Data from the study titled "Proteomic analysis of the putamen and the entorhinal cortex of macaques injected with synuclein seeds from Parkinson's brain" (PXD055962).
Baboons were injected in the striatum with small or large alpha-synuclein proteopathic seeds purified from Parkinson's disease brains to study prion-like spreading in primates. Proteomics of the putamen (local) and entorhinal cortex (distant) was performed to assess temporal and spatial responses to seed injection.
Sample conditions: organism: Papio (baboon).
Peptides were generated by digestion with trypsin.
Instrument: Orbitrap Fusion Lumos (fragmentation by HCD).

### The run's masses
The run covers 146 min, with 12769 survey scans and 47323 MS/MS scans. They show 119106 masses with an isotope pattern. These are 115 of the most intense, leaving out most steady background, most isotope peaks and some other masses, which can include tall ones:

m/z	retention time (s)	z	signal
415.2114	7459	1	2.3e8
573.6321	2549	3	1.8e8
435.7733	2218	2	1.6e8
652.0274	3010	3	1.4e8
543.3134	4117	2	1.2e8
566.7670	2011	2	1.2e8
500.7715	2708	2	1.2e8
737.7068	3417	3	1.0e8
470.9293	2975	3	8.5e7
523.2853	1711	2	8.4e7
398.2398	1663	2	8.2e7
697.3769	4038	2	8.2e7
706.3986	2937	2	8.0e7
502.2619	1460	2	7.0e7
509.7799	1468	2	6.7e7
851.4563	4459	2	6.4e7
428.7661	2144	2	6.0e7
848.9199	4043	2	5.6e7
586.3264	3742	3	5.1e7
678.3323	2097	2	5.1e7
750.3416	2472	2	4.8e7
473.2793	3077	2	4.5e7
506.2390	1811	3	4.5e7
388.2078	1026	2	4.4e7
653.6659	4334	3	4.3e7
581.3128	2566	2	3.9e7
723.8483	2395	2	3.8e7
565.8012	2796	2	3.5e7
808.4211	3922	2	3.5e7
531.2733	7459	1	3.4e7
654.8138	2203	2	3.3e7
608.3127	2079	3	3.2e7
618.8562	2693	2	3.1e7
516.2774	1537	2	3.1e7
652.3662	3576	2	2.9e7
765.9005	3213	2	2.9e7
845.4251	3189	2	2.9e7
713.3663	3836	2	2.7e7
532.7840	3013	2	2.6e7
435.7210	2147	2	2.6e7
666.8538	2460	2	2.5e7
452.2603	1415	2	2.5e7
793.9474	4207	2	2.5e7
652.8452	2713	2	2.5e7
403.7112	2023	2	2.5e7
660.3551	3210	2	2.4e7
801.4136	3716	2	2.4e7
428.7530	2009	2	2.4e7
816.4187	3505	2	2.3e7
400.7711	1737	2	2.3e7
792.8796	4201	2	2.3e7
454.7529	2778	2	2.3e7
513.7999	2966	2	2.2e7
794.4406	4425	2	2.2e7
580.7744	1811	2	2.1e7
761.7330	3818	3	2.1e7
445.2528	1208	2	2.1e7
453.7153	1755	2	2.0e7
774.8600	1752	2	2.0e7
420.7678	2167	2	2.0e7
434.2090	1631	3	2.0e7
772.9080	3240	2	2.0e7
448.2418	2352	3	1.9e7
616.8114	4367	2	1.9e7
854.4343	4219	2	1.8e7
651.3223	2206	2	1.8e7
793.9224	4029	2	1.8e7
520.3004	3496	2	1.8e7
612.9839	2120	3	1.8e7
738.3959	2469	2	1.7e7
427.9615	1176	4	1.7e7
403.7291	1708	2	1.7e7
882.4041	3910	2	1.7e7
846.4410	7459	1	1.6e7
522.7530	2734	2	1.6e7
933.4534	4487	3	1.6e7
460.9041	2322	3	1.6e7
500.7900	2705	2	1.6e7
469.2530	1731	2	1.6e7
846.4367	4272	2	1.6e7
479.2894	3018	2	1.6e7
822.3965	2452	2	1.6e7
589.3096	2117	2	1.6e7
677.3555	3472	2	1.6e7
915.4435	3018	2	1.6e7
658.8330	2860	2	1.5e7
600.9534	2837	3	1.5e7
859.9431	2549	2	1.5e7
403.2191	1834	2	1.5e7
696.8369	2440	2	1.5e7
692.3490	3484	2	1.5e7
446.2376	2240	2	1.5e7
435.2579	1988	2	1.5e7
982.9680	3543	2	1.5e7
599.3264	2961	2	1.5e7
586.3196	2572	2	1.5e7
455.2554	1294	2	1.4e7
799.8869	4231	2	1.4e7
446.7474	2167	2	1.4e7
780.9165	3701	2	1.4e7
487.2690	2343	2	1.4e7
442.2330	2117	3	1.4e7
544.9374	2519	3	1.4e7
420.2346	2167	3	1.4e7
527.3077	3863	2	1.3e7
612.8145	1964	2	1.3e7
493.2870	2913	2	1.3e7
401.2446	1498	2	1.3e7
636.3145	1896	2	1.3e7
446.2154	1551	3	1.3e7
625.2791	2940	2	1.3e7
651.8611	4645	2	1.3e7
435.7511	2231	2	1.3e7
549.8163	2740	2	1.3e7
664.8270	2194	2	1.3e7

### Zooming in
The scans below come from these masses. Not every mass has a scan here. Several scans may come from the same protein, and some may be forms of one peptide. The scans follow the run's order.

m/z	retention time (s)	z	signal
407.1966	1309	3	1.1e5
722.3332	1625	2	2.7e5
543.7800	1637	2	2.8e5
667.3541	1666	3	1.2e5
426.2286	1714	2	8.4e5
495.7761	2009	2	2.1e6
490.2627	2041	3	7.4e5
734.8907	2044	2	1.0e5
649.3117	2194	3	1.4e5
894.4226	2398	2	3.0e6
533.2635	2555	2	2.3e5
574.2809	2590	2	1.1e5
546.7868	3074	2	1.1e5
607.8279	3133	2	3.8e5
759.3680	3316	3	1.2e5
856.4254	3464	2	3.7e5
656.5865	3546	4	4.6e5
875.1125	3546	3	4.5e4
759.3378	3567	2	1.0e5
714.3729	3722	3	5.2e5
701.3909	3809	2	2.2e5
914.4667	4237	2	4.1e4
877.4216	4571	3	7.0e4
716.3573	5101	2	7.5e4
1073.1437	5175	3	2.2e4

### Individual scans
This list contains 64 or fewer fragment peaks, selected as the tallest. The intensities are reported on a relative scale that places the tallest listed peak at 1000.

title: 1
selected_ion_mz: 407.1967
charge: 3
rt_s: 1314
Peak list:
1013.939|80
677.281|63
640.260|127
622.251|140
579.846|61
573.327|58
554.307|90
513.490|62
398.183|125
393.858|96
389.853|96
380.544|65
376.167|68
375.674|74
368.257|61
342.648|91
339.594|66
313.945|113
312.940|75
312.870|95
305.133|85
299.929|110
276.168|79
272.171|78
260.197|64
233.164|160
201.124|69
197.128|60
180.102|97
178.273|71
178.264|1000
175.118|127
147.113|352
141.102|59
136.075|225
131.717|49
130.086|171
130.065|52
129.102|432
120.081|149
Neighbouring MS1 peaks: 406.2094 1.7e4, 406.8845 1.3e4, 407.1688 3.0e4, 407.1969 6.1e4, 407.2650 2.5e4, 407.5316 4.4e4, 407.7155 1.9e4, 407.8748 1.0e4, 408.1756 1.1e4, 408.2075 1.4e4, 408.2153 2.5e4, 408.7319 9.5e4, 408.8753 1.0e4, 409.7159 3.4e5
Identified fragments: no assignments
Match: no peptide assigned

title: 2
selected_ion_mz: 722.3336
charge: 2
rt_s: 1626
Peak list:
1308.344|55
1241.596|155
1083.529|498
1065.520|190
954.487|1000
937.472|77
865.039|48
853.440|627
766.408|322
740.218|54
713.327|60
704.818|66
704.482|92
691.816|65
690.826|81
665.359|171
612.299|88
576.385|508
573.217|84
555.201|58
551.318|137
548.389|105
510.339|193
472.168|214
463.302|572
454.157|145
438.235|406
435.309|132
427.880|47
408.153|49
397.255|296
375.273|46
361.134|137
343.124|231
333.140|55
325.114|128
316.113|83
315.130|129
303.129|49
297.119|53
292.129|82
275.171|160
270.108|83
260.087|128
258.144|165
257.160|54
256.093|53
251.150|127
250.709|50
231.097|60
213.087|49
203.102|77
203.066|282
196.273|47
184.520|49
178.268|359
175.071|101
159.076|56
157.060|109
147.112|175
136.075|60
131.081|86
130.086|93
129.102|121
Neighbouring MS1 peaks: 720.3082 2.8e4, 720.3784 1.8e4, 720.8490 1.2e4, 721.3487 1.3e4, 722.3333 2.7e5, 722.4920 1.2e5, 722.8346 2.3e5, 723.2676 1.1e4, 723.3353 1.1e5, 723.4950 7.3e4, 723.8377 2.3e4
Identified fragments: y1+ +K 147.112, y2+ +Q 275.171, y3+ +Y 438.235, y4+ +L 551.318, y5+ +N 665.359, y6+ +T 766.408, y7+ +S 853.440, y8+ +T 954.487, y9+ +E 1083.529, y11+ +GT 1241.596, b2+ +SD 203.066, b3+ +G 260.087, b4+ +T 361.134, y1-H2O+ 129.102, y1-NH3+ 130.086, y2-H2O+ 257.160, y2-NH3+ 258.144, y9-H2O+ 1065.520, y11-H2O++ 612.299, b4-H2O+ 343.124, b5-H2O+ 472.168, b6-H2O+ 573.217, a2+ 175.071, a4+ 333.140, precursor-H2O++ 713.327, internal-GT-CO 131.081, internal-GT 159.076, internal-TE-CO 203.102, internal-TE-H2O 213.087, internal-TE 231.097, internal-YQ 292.129, internal-STN 303.129, Y immonium 136.075
Match: SDGTETSTNLYQK
Assignment confidence: 0.99
From: Prolyl endopeptidase (PREP, A0A096NAZ8, Papio anubis)

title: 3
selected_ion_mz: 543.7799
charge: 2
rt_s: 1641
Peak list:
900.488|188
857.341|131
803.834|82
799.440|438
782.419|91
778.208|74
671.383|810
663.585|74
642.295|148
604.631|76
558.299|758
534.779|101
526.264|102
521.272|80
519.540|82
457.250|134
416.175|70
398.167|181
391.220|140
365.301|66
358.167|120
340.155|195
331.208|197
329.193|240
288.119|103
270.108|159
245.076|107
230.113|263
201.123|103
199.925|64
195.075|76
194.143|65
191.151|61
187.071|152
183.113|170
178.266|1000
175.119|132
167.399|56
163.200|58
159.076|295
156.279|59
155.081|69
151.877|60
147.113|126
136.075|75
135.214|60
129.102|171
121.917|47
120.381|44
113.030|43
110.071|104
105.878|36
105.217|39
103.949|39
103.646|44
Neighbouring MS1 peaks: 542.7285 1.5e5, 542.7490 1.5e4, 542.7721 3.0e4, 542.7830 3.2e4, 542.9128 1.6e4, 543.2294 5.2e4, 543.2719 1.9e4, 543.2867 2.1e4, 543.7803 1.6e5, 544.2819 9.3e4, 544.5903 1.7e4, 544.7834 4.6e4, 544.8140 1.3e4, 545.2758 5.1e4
Identified fragments: y1+ +R 175.119, y3+ +GP 329.193, y4+ +Q 457.250, y5+ +T 558.299, y6+ +I 671.383, y7+ +Q 799.440, y8+ +T 900.488, b2+ +DA 187.071, b3+ +T 288.119, b4+ +Q 416.175, y7-NH3+ 782.419, y7-H2O++ 391.220, b3-H2O+ 270.108, b4-H2O+ 398.167, a2+ 159.076, precursor-H2O++ 534.779, internal-GP 155.081, internal-TQ 230.113
Match: DATQITQGPR
Assignment confidence: 0.99
From: Neural cell adhesion molecule L1 (L1CAM, A9CB47, Papio anubis)

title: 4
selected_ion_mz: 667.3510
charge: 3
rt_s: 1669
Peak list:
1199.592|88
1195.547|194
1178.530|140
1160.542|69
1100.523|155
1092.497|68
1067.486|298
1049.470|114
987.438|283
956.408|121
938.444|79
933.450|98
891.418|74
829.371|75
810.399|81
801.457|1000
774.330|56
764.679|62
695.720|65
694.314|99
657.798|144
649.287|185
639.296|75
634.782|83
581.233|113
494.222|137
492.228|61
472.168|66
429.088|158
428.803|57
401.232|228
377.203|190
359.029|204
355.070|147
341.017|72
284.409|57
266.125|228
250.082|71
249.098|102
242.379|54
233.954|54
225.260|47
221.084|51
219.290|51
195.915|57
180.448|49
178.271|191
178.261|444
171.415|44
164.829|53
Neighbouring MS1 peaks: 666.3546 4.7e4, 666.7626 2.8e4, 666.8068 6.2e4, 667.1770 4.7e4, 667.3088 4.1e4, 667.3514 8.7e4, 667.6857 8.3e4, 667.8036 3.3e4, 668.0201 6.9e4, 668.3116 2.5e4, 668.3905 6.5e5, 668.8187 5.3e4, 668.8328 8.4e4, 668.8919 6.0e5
Identified fragments: y7+ 801.457, y7++ 401.232, b10+ 987.438, b10++ 494.222, b11+ +L 1100.523, b12+ +V 1199.592
Match: GTSGTKEDPNLVPSVTNKR
Assignment confidence: 0.60
Runners-up: something else 0.40
From: Cytochrome c oxidase subunit 5B, mitochondrial (A0A096NGT5, Papio anubis), if the peptide is right

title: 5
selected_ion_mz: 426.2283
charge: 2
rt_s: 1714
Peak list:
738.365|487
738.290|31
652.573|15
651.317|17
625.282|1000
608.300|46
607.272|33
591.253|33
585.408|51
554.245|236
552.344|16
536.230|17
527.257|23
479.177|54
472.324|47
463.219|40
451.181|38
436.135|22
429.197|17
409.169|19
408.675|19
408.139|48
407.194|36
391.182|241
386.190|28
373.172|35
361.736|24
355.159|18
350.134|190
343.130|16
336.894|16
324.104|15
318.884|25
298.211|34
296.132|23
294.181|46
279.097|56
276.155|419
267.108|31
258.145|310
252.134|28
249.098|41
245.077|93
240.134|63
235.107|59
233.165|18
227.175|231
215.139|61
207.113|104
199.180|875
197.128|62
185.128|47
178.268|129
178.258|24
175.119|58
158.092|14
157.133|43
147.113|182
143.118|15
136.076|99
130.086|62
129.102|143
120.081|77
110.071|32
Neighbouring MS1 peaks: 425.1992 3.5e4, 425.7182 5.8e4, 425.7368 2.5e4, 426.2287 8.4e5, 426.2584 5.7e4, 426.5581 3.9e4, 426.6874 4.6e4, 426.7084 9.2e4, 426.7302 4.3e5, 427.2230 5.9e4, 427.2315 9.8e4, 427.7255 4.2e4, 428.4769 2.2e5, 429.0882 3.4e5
Identified fragments: y1+ +K 147.113, y2+ +E 276.155, y3+ +D 391.182, y4+ +Y 554.245, y5+ +A 625.282, y6+ +L 738.365, b2+ +IL 227.175, b3+ +A 298.211, y1-H2O+ 129.102, y1-NH3+ 130.086, y2-H2O+ 258.145, y3-H2O+ 373.172, y4-H2O+ 536.230, y5-H2O+ 607.272, a2+ 199.180, internal-LA-CO 157.133, internal-LA 185.128, internal-AY-CO 207.113, internal-AY 235.107, internal-DE 245.077, internal-YD 279.097, internal-AYD 350.134, internal-YDE 408.139, internal-LAYD 463.219, internal-AYDE 479.177, Y immonium 136.076
Match: ILAYDEK
Assignment confidence: 0.99
From: A-type potassium channel modulatory protein DPP6 (DPP6, A0A2I3LJ98, Papio anubis)

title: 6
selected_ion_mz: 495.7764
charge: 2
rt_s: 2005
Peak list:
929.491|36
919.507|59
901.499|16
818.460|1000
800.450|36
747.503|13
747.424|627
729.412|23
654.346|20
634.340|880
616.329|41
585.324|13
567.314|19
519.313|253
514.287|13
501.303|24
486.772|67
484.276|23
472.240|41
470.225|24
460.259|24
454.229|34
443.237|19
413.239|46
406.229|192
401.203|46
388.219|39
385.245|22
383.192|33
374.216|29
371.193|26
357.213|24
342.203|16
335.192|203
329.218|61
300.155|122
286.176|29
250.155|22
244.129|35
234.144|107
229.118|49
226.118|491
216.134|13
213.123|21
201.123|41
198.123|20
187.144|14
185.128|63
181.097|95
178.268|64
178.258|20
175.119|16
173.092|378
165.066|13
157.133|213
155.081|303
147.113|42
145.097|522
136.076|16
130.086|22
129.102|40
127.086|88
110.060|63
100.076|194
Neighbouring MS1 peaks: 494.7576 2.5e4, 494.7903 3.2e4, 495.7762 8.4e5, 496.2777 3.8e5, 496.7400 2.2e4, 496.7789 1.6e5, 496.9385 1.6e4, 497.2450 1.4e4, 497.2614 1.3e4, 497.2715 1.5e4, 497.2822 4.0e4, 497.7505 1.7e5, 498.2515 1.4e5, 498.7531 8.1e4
Identified fragments: y1+ +K 147.113, y2+ +S 234.144, y3+ +T 335.192, y4+ +A 406.229, y5+ +I 519.313, y6+ +D 634.340, y7+ +I 747.424, y7++ 374.216, y8+ +A 818.460, y9+ +T 919.507, y9++ 460.259, b2+ +AT 173.092, b3+ +A 244.129, b4+ +I 357.213, b5+ +D 472.240, b6+ +I 585.324, y1-H2O+ 129.102, y1-NH3+ 130.086, y4-H2O+ 388.219, y5-H2O+ 501.303, y6-H2O+ 616.329, y7-H2O+ 729.412, y8-H2O+ 800.450, y9-H2O+ 901.499, b2-H2O+ 155.081, b3-H2O+ 226.118, b5-H2O+ 454.229, b6-H2O+ 567.314, a2+ 145.097, a3+ 216.134, a4+ 329.218, precursor-H2O++ 486.772, internal-AI-CO 157.133, internal-AI 185.128, internal-ID-CO 201.123, internal-ID 229.118, internal-TAI 286.176, internal-AID 300.155, internal-IDI 342.203, internal-TAID 401.203, internal-AIDI 413.239
Match: ATAIDIATSK
Assignment confidence: 0.99
From: Heat shock 70 kDa protein 12A (HSPA12A, A0A2I3LY16, Papio anubis)

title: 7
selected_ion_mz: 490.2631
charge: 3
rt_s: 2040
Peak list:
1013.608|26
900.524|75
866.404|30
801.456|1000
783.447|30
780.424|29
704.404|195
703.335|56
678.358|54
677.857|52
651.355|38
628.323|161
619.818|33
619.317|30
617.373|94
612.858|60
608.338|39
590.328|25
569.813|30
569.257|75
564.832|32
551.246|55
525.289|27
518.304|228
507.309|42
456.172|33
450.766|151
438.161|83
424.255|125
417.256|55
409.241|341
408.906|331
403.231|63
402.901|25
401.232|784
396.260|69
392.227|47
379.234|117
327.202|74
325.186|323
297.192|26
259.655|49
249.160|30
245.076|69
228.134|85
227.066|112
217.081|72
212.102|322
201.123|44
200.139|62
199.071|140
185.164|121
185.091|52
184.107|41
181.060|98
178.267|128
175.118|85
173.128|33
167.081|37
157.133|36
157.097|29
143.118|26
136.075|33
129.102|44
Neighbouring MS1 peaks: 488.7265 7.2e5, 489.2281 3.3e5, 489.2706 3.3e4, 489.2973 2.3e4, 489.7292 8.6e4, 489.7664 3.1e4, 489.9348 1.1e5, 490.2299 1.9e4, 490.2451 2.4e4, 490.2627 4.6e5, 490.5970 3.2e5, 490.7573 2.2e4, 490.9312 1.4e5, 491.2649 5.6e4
Identified fragments: y1+ +R 175.118, y3+ +NK 417.256, y4+ +T 518.304, y4++ 259.655, y5+ +V 617.373, y6+ +S 704.404, y7+ +P 801.456, y7++ 401.232, y8+ +V 900.524, y8++ 450.766, y9+ +L 1013.608, y9++ 507.309, y11++ +PN 612.858, y11+++ 408.906, b2+ +ED 245.076, b4+ +PN 456.172, b5+ +L 569.257, y7-H2O+ 783.447, y7-H2O++ 392.227, b2-H2O+ 227.066, b4-H2O+ 438.161, b5-H2O+ 551.246, a2+ 217.081, internal-PS-CO 157.097, internal-PS-H2O 167.081, internal-VT-CO 173.128, internal-PN-CO 184.107, internal-PS 185.091, internal-NL-CO 200.139, internal-VT 201.123, internal-PN 212.102, internal-NL 228.134, internal-PNL 325.186, internal-NLV 327.202, internal-PNLV 424.255, internal-PNLVPS 608.338, y11+++ isotope 409.241
Match: EDPNLVPSVTNKR
Assignment confidence: 0.99
From: Cytochrome c oxidase subunit 5B, mitochondrial (A0A096NGT5, Papio anubis)

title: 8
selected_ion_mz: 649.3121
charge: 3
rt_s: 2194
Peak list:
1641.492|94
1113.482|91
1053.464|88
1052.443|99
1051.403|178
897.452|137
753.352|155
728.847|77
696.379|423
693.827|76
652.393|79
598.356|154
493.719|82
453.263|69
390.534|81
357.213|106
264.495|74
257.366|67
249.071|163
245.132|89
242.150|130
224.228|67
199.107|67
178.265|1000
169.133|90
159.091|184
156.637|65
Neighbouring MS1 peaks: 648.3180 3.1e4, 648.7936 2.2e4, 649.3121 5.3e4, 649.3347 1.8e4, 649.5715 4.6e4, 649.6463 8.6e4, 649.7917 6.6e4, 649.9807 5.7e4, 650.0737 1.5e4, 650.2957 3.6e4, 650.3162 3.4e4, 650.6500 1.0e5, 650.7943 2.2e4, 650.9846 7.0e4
Identified fragments: y2+ +DD 249.071, y9+ 1051.403, b2+ +IQ 242.150, b5+ +DKL 598.356
Match: IQDKLPTVTAKEDEEDD
Assignment confidence: 0.90
From: A-type potassium channel modulatory protein DPP6 (DPP6, A0A2I3LJ98, Papio anubis)

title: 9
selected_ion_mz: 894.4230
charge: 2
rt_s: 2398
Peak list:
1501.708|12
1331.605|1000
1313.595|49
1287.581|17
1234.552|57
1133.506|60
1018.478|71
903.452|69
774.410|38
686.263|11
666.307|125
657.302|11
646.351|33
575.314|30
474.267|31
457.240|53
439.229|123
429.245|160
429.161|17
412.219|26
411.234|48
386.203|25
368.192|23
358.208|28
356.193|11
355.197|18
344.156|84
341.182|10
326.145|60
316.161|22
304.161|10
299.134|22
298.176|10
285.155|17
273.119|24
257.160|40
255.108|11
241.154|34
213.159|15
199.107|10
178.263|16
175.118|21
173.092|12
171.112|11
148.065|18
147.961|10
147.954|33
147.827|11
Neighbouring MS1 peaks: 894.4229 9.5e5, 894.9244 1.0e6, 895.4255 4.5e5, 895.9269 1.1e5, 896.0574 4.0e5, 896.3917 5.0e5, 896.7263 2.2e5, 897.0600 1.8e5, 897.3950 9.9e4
Identified fragments: y1+ +R 175.118, y2+ +E 304.161, y4+ +GL 474.267, y5+ +T 575.314, y6+ +A 646.351, y7+ +Q 774.410, y8+ +E 903.452, y9+ +D 1018.478, y10+ +D 1133.506, y11+ +T 1234.552, y12+ +P 1331.605, y12++ 666.307, y14+ +GI 1501.708, b2+ +AT 173.092, b5+ +GGG 344.156, b6+ +I 457.240, y12-H2O+ 1313.595, y12-H2O++ 657.302, b5-H2O+ 326.145, b6-H2O+ 439.229, a5+ 316.161, a6+ 429.245, internal-GI 171.112, internal-PT 199.107, internal-TGGG 273.119, internal-GGGI 285.155, internal-PTDD 429.161, internal-PTDDEQ 686.263
Match: ATGGGIPTDDEQATGLER
Assignment confidence: 0.99
From: Cytochrome c oxidase subunit 5B, mitochondrial (A0A096NGT5, Papio anubis)

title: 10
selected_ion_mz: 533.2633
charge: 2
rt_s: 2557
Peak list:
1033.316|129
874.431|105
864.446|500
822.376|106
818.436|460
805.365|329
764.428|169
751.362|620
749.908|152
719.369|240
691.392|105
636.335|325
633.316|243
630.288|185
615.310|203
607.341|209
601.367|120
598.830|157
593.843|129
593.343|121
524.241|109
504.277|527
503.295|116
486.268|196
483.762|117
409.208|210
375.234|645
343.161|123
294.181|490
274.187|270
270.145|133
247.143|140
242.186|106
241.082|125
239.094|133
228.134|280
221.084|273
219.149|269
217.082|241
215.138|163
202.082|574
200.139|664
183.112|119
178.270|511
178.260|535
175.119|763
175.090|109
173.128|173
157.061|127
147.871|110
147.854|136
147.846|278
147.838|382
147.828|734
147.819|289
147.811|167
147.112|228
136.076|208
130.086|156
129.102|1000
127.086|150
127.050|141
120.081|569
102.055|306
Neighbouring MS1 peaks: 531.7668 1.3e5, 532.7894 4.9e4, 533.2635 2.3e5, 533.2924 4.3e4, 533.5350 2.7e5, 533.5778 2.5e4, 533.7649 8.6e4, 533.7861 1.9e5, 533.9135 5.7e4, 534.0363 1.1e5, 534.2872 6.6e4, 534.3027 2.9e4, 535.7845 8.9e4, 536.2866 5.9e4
Identified fragments: y1+ +K 147.112, y2+ +F 294.181, y3+ +D 409.208, y5+ +NI 636.335, y6+ +D 751.362, y7+ +L 864.446, b2+ +SN 202.082, y1-H2O+ 129.102, y1-NH3+ 130.086, y4-H2O+ 504.277, internal-NLD 343.161, F immonium 120.081
Match: SNLDNIDFK
Assignment confidence: 0.99
From: Adenylosuccinate lyase (TNRC6B, A0A096NK77, Papio anubis)

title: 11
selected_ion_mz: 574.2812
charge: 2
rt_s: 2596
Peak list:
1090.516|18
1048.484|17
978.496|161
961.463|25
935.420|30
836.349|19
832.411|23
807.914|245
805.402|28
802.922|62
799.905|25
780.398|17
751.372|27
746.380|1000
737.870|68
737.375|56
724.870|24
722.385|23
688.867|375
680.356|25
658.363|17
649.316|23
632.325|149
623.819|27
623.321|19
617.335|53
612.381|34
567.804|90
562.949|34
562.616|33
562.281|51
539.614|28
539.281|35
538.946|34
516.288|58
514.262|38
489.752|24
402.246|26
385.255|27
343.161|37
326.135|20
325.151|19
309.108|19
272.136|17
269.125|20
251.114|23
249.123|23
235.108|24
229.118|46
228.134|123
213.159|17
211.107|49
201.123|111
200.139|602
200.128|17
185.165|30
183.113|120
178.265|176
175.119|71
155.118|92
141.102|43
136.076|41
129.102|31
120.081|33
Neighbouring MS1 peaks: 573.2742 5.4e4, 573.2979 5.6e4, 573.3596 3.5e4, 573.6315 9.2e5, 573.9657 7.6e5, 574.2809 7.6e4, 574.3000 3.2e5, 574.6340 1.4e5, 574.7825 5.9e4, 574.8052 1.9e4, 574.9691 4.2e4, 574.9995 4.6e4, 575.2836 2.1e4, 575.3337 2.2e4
Identified fragments: y1+ +R 175.119, y3+ +PI 385.255, y5+ +SW 658.363, y6+ +C[Propionamide] 832.411, y8+ +SE 1048.484
Match: VSEC[Propionamide]SWPIR
Assignment confidence: 0.40
Runners-up: something else 0.60
From: Auxilin (DNAJC6, A0A2I3LYB6, Papio anubis), if the peptide is right

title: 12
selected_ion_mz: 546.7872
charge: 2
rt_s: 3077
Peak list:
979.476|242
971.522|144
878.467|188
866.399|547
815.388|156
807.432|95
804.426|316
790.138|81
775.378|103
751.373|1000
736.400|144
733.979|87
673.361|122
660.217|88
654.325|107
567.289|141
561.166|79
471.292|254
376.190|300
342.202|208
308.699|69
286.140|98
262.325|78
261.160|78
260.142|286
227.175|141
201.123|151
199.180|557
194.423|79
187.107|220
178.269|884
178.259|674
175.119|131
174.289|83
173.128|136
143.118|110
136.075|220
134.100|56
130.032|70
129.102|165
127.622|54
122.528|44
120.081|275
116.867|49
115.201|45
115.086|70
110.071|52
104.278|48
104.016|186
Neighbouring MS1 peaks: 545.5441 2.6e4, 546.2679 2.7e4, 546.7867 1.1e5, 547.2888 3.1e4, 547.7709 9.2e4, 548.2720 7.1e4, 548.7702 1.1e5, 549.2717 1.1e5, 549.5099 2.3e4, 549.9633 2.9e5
Identified fragments: y1+ +R 175.119, y5+ 567.289, y6+ +S 654.325, y7+ +P 751.373, y7++ 376.190, y8+ +D 866.399, y9+ +L 979.476, b2+ +LL 227.175, b3+ +D 342.202, a2+ 199.180, F immonium 120.081
Match: LLDPSSFTGR
Assignment confidence: 0.99
From: Adenylosuccinate lyase (TNRC6B, A0A096NK77, Papio anubis)

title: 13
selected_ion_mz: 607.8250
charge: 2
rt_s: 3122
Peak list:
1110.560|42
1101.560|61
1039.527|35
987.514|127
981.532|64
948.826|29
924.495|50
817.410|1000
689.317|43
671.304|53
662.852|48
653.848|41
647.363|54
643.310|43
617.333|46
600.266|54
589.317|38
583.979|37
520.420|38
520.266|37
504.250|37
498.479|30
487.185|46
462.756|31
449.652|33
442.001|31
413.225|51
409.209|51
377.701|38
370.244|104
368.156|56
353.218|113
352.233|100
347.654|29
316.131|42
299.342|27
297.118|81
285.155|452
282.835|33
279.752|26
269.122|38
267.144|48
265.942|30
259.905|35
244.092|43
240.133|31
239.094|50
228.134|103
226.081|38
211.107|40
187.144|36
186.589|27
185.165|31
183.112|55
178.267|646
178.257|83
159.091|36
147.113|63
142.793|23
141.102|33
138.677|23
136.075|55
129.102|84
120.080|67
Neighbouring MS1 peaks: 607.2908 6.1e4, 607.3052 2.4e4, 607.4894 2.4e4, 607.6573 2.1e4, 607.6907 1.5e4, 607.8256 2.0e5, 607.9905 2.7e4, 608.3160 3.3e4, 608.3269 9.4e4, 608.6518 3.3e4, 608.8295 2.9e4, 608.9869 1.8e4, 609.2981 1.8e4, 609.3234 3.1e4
Identified fragments: y1+ +K 147.113, y5+ 589.317, y7+ +PM 817.410, y7++ 409.209, y9+ +GI 987.514, y10+ +N 1101.560, b2+ +IN 228.134, b3+ +G 285.155, y1-H2O+ 129.102, b2-NH3+ 211.107, b3-H2O+ 267.144, internal-PMEE 487.185, internal-PMEEL 600.266, internal-PMEELA 671.304
Match: INGIPMEELAK
Assignment confidence: 0.99
From: Neural cell adhesion molecule L1 (L1CAM, A9CB47, Papio anubis)

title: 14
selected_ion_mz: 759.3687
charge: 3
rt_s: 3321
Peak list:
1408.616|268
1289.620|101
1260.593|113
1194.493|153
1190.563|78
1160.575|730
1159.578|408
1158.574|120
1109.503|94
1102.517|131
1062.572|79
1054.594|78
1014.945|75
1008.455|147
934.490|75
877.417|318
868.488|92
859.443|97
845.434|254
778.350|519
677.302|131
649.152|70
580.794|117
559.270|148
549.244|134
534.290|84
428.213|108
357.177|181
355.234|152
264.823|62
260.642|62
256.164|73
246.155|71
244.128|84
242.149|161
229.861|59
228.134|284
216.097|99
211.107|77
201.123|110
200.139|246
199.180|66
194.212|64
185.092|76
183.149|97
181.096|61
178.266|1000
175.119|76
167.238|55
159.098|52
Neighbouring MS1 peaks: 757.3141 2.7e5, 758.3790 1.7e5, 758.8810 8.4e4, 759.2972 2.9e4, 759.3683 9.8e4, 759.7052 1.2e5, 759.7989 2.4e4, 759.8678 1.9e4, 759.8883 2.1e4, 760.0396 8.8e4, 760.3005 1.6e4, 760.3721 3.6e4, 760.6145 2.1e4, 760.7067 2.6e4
Identified fragments: y1+ +R 175.119, y2+ +A 246.155, y4+ +C[Carbamidomethyl]E[Methyl] 549.244, y5+ +Q 677.302, y6+ +T 778.350, y7+ +V 877.417, y8+ +M 1008.455, y9+ +T 1109.503, y12+ +PSD 1408.616, b3+ +GAL 242.149, b4+ +I 355.234, b9+ 868.488
Match: GALILSNAQPSDTMVTQC[Carbamidomethyl]E[Methyl]AR
Assignment confidence: 0.90
From: Neural cell adhesion molecule L1 (L1CAM, A9CB47, Papio anubis)

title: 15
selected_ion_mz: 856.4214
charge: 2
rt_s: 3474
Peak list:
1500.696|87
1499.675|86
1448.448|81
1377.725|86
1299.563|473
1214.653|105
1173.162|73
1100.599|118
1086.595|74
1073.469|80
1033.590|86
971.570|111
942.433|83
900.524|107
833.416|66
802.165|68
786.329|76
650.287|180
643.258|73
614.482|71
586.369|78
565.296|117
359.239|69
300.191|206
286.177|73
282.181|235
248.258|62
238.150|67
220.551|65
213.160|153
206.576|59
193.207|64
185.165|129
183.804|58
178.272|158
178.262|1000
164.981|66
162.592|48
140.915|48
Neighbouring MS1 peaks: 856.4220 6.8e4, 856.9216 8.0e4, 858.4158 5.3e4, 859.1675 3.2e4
Identified fragments: y5+ 565.296, y9+ 1073.469, y11+ +PE 1299.563, y11++ 650.287, y13+ +SL 1499.675, b2+ +IV 213.160, b3+ +S 300.191, b3-H2O+ 282.181, a2+ 185.165
Match: IVSLPEC[Carbamidomethyl]FNSPYGTK
Assignment confidence: 0.90
From: Omega-amidase NIT2 (A0A2I3M134, Papio anubis)
Probably mixed in: GEFYNEASNLQVAIR [z=2] - y3+ 359.239, y5+ 586.369, y8+ 900.524, y10+ 1100.599, y11+ 1214.653

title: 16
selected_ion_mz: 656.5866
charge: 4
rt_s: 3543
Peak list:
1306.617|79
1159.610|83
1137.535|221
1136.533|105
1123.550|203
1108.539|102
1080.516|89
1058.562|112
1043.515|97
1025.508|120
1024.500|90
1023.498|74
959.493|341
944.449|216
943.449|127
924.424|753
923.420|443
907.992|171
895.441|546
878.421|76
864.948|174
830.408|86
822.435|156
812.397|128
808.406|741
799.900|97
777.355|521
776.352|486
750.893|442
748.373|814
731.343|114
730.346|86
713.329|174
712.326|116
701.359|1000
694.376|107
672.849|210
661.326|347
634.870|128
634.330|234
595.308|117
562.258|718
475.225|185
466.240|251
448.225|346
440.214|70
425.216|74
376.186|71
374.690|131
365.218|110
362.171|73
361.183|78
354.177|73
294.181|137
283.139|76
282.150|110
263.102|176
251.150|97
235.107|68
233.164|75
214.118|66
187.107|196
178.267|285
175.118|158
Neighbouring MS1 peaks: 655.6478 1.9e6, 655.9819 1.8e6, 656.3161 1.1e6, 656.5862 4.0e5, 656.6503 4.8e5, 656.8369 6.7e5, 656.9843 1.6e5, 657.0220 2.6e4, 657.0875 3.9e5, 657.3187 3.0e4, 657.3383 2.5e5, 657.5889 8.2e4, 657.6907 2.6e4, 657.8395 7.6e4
Identified fragments: y2+ +FK 294.181, y3+ +A 365.218, y5+ +TE 595.308, y6+ +V 694.376, y7+ +Q 822.435, y8+ +H 959.493, y9+ +V 1058.562, y10+ +T 1159.610, y13++ +GGA 672.849, y14++ +G 701.359, y15++ +V 750.893, y16++ +D 808.406, y17++ +L 864.948, b2+ +LH 251.150, b5+ +GGT 466.240, b6++ +P 282.150, b7+ +A 634.330, b8+ +N 748.373, b8++ 374.690, b9+ +F 895.441, b9++ 448.225, b11+ +LD 1123.550, y16-NH3++ 799.900, b8-NH3+ 731.343, b9-NH3+ 878.421, internal-VGG 214.118, internal-PAN 283.139, internal-FLD 376.186
Match: LHGGTPANFLDVGGGATVHQVTEAFK
Assignment confidence: 0.99
From: Succinate--CoA ligase [ADP-forming] subunit beta, mitochondrial (SUCLA2, A0A096NFT2, Papio anubis)
Probably mixed in: GTGGVDTAAVGGVFDVSNADR [z=3] - y1+ 175.118, y3+ 361.183, y4+ 475.225, y5+ 562.258, y6+ 661.326, y7+ 776.352, y8+ 923.420, b12+ 943.449, y11+ 1136.533

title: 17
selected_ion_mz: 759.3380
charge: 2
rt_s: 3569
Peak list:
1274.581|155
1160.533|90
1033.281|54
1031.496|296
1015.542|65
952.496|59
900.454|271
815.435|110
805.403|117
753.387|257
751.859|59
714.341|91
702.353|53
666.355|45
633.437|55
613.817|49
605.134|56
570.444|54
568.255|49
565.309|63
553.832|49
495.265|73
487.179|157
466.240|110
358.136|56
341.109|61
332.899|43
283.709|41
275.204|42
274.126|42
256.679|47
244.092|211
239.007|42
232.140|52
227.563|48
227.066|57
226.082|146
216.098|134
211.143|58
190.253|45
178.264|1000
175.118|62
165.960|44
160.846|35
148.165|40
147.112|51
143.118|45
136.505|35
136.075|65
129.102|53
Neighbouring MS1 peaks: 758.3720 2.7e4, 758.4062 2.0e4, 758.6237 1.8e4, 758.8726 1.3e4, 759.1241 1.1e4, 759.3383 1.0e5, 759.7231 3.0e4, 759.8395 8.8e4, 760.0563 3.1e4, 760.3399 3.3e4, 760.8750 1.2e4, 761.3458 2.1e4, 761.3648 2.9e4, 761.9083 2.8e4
Identified fragments: y1+ +R 175.118, y2+ +G 232.140, y4+ +FS 466.240, y5+ +V 565.309, y6+ +T 666.355, y7+ +S 753.387, y8+ +F 900.454, y9+ +M 1031.496, y10+ +E 1160.533, y11+ +N 1274.581, b2+ +NE 244.092, b3+ +N 358.136, b4+ +E 487.179, b2-H2O+ 226.082, b2-NH3+ 227.066, b3-NH3+ 341.109, a2+ 216.098
Match: NENEMFSTVFSGR
Assignment confidence: 0.99
From: V-type proton ATPase subunit a (ATP6V0A1, A0A096P5T1, Papio anubis)

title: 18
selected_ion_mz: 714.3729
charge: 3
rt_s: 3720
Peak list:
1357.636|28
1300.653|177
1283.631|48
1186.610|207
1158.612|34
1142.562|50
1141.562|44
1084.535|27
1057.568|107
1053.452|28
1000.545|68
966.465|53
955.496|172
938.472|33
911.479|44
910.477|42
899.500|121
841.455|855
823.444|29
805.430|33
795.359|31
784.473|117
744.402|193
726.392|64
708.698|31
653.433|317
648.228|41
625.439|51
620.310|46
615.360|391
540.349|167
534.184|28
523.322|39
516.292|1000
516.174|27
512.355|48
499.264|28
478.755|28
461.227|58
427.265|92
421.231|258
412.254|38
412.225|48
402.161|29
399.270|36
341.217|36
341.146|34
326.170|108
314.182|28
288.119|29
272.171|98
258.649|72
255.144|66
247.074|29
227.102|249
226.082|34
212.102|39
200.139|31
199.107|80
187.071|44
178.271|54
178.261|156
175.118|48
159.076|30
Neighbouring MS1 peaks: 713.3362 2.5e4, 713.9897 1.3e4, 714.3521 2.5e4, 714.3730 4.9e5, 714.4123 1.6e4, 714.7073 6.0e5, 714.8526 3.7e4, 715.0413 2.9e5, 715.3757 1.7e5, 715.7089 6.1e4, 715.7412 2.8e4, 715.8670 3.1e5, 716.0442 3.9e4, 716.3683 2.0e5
Identified fragments: y1+ +R 175.118, y2+ +P 272.171, y4+ +PF 516.292, y4++ 258.649, y5+ +V 615.360, y6+ +E 744.402, y7+ +P 841.455, y7++ 421.231, y8+ +N 955.496, y9+ +E 1084.535, y10+ +G 1141.562, y12+ +DT 1357.636, b2+ +KA 200.139, b3+ +N 314.182, b4+ +I 427.265, b5+ +L 540.349, b6+ +I 653.433, b7+ +M 784.473, b8+ +D 899.500, b9+ +T 1000.545, b10+ +G 1057.568, b11+ +E 1186.610, b12+ +N 1300.653, y2-NH3+ 255.144, y4-NH3+ 499.264, y6-H2O+ 726.392, y7-H2O+ 823.444, y7-H2O++ 412.225, y8-NH3+ 938.472, b5-NH3+ 523.322, b12-NH3+ 1283.631, a4+ 399.270, a5+ 512.355, a6+ 625.439, a11+ 1158.612, precursor-NH3+++ 708.698, internal-TG 159.076, internal-GE 187.071, internal-PE-CO 199.107, internal-NP 212.102, internal-PE 227.102, internal-MD 247.074, internal-TGE 288.119, internal-PEV 326.170, internal-ENP 341.146, internal-NIL 341.217, internal-TGEN 402.161, internal-ANIL 412.254, y10+ isotope 1142.562
Match: KANILIMDTGENPEVPFPR
Assignment confidence: 0.99
From: V-type proton ATPase subunit a (ATP6V0A1, A0A096P5T1, Papio anubis)

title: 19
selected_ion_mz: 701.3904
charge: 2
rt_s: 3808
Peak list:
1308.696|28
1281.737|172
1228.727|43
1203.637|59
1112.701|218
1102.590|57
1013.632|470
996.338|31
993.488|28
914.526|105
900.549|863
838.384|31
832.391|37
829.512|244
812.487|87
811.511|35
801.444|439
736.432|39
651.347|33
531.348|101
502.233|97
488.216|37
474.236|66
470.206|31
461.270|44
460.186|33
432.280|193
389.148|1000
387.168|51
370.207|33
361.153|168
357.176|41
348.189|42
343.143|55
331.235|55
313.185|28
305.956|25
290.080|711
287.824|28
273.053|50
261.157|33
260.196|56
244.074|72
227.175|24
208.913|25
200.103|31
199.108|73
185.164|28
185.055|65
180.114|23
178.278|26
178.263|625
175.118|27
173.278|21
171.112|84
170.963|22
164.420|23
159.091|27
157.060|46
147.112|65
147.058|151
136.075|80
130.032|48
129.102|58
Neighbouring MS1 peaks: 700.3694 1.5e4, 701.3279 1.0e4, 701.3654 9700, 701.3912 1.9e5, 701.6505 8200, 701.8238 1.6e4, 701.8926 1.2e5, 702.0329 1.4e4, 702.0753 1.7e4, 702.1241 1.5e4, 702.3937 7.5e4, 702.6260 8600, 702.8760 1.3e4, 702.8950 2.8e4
Identified fragments: no assignments
Match: no confident match

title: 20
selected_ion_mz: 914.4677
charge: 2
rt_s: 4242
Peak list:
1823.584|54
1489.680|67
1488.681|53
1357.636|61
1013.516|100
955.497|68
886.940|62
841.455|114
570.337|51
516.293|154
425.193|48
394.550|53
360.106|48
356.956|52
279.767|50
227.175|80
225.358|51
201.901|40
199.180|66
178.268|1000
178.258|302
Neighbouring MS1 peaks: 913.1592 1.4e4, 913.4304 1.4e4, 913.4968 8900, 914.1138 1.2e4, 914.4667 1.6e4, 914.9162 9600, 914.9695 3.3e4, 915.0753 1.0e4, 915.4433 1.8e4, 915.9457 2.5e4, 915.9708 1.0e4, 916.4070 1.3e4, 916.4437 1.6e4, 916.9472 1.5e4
Compared with scan 18, this peptide measures about 313.18 Da lighter. Recurring here: that scan's y4+, y7+, y8+ and y12+. Shifted by that mass: scan 18's b5+ to 227.175 (b2+ here).
Identified fragments: y4+ 516.293, y7+ +PEV 841.455, y8+ +N 955.497, y12+ 1357.636, y13+ +M 1488.681, b2+ +IL 227.175, a2+ 199.180, y13+ isotope 1489.680
Match: ILIMDTGENPEVPFPR
Assignment confidence: 0.90
From: V-type proton ATPase subunit a (ATP6V0A1, A0A096P5T1, Papio anubis)

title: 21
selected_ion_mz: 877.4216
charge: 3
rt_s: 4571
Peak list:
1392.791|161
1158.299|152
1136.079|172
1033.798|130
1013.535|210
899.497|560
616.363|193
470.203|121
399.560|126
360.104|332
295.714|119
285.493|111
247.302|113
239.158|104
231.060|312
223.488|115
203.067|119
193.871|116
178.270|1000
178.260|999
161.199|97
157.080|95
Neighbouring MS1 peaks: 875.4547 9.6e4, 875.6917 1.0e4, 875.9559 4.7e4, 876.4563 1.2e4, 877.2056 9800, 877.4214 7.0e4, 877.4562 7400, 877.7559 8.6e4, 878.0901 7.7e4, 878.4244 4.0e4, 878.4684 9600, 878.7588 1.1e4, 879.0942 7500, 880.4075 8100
Identified fragments: y6+ 616.363, y8+ +PW 899.497, y9+ +N 1013.535, y21++ 1136.079, b2+ +DD 231.060, b3+ +E 360.104, a2+ 203.067, internal-PWGE 470.203
Match: DDEASYVAWGHSTVVNPWGEVLAK
Assignment confidence: 0.60
Runners-up: something else 0.40
From: Omega-amidase NIT2 (A0A2I3M134, Papio anubis), if the peptide is right

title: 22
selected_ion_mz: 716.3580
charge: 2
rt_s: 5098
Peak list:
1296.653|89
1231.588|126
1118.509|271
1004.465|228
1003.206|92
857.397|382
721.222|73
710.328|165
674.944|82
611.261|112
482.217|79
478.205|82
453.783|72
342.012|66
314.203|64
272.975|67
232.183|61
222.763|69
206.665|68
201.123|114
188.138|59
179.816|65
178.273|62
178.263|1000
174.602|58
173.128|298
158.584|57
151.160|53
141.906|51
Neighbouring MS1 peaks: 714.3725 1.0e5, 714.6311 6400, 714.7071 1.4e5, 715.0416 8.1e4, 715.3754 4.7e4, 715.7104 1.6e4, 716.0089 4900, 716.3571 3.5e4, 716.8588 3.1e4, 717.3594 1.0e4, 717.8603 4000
Identified fragments: y3+ +C[Carbamidomethyl]FR 482.217, y4+ +E 611.261, y5+ +V 710.328, y6+ +F 857.397, y7+ +F 1004.465, y8+ +N 1118.509, y9+ +I 1231.588, b2+ +SI 201.123, b3+ +I 314.203, a2+ 173.128
Match: SIINFFVEC[Carbamidomethyl]FR
Assignment confidence: 0.99
From: A-type potassium channel modulatory protein DPP6 (DPP6, A0A2I3LJ98, Papio anubis)

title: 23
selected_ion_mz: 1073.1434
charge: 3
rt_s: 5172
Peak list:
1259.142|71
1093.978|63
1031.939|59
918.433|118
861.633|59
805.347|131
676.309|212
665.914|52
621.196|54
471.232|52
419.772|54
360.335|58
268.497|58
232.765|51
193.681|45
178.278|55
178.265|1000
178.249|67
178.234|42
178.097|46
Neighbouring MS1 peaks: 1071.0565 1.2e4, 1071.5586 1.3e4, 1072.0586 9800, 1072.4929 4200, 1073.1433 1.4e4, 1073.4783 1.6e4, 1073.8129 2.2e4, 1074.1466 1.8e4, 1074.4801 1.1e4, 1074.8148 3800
Identified fragments: y6+ 676.309, y7+ +E 805.347, y8+ +L 918.433
Match: TQQFFDEM[Oxidation]ADPDLLEESSSLLEPSEMGR
Assignment confidence: 0.60
Runners-up: something else 0.40
From: V-type proton ATPase subunit a (ATP6V0A1, A0A096P5T1, Papio anubis), if the peptide is right

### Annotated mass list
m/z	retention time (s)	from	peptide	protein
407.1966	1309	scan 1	no label	-
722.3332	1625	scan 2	SDGTETSTNLYQK	PREP
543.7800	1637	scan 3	DATQITQGPR	L1CAM
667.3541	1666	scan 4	GTSGTKEDPNLVPSVTNKR (uncertain)	Cytochrome c oxidase subunit 5B, mitochondrial (A0A096NGT5), if the peptide is right
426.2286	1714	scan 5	ILAYDEK	DPP6
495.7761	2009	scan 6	ATAIDIATSK	HSPA12A
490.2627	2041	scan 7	EDPNLVPSVTNKR	Cytochrome c oxidase subunit 5B, mitochondrial (A0A096NGT5)
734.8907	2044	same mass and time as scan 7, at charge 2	EDPNLVPSVTNKR	Cytochrome c oxidase subunit 5B, mitochondrial (A0A096NGT5)
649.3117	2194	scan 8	IQDKLPTVTAKEDEEDD	DPP6
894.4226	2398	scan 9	ATGGGIPTDDEQATGLER	Cytochrome c oxidase subunit 5B, mitochondrial (A0A096NGT5)
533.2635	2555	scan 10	SNLDNIDFK	TNRC6B
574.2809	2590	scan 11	VSEC[Propionamide]SWPIR (only a guess)	DNAJC6, if the peptide is right
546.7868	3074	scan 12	LLDPSSFTGR	TNRC6B
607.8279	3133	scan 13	INGIPMEELAK	L1CAM
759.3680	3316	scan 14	GALILSNAQPSDTMVTQC[Carbamidomethyl]E[Methyl]AR	L1CAM
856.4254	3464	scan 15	IVSLPEC[Carbamidomethyl]FNSPYGTK	Omega-amidase NIT2 (A0A2I3M134)
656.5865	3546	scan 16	LHGGTPANFLDVGGGATVHQVTEAFK	SUCLA2
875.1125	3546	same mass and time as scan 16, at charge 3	LHGGTPANFLDVGGGATVHQVTEAFK	SUCLA2
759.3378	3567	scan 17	NENEMFSTVFSGR	ATP6V0A1
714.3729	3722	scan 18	KANILIMDTGENPEVPFPR	ATP6V0A1
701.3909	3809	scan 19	no label	-
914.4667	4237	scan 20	ILIMDTGENPEVPFPR	ATP6V0A1
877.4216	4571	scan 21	DDEASYVAWGHSTVVNPWGEVLAK (uncertain)	Omega-amidase NIT2 (A0A2I3M134), if the peptide is right
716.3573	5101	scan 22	SIINFFVEC[Carbamidomethyl]FR	DPP6
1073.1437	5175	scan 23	TQQFFDEM[Oxidation]ADPDLLEESSSLLEPSEMGR (uncertain)	ATP6V0A1, if the peptide is right

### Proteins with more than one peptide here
- Scans 3, 13 and 14: 3 peptides of Neural cell adhesion molecule L1 (L1CAM, A9CB47, Papio anubis). These scans cover residues 435-445, 454-474 and 583-592 of its 1324 residues.
- Scans 5, 8 and 22: 3 peptides of A-type potassium channel modulatory protein DPP6 (DPP6, A0A2I3LJ98, Papio anubis). These scans cover residues 428-434 and 776-803 of its 803 residues.
- Scans 7 and 9: 2 peptides of Cytochrome c oxidase subunit 5B, mitochondrial (A0A096NGT5, Papio anubis). These scans cover residues 32-49 and 75-87 of its 129 residues. Scan 4 may belong here too.
- Scans 10 and 12: 2 peptides of Adenylosuccinate lyase (TNRC6B, A0A096NK77, Papio anubis). These scans cover residues 67-75 and 443-452 of its 484 residues.
- Scans 17, 18 and 20: 3 peptides of V-type proton ATPase subunit a (ATP6V0A1, A0A096P5T1, Papio anubis). These scans cover residues 74-92 and 435-447 of its 837 residues. Scan 23 may belong here too.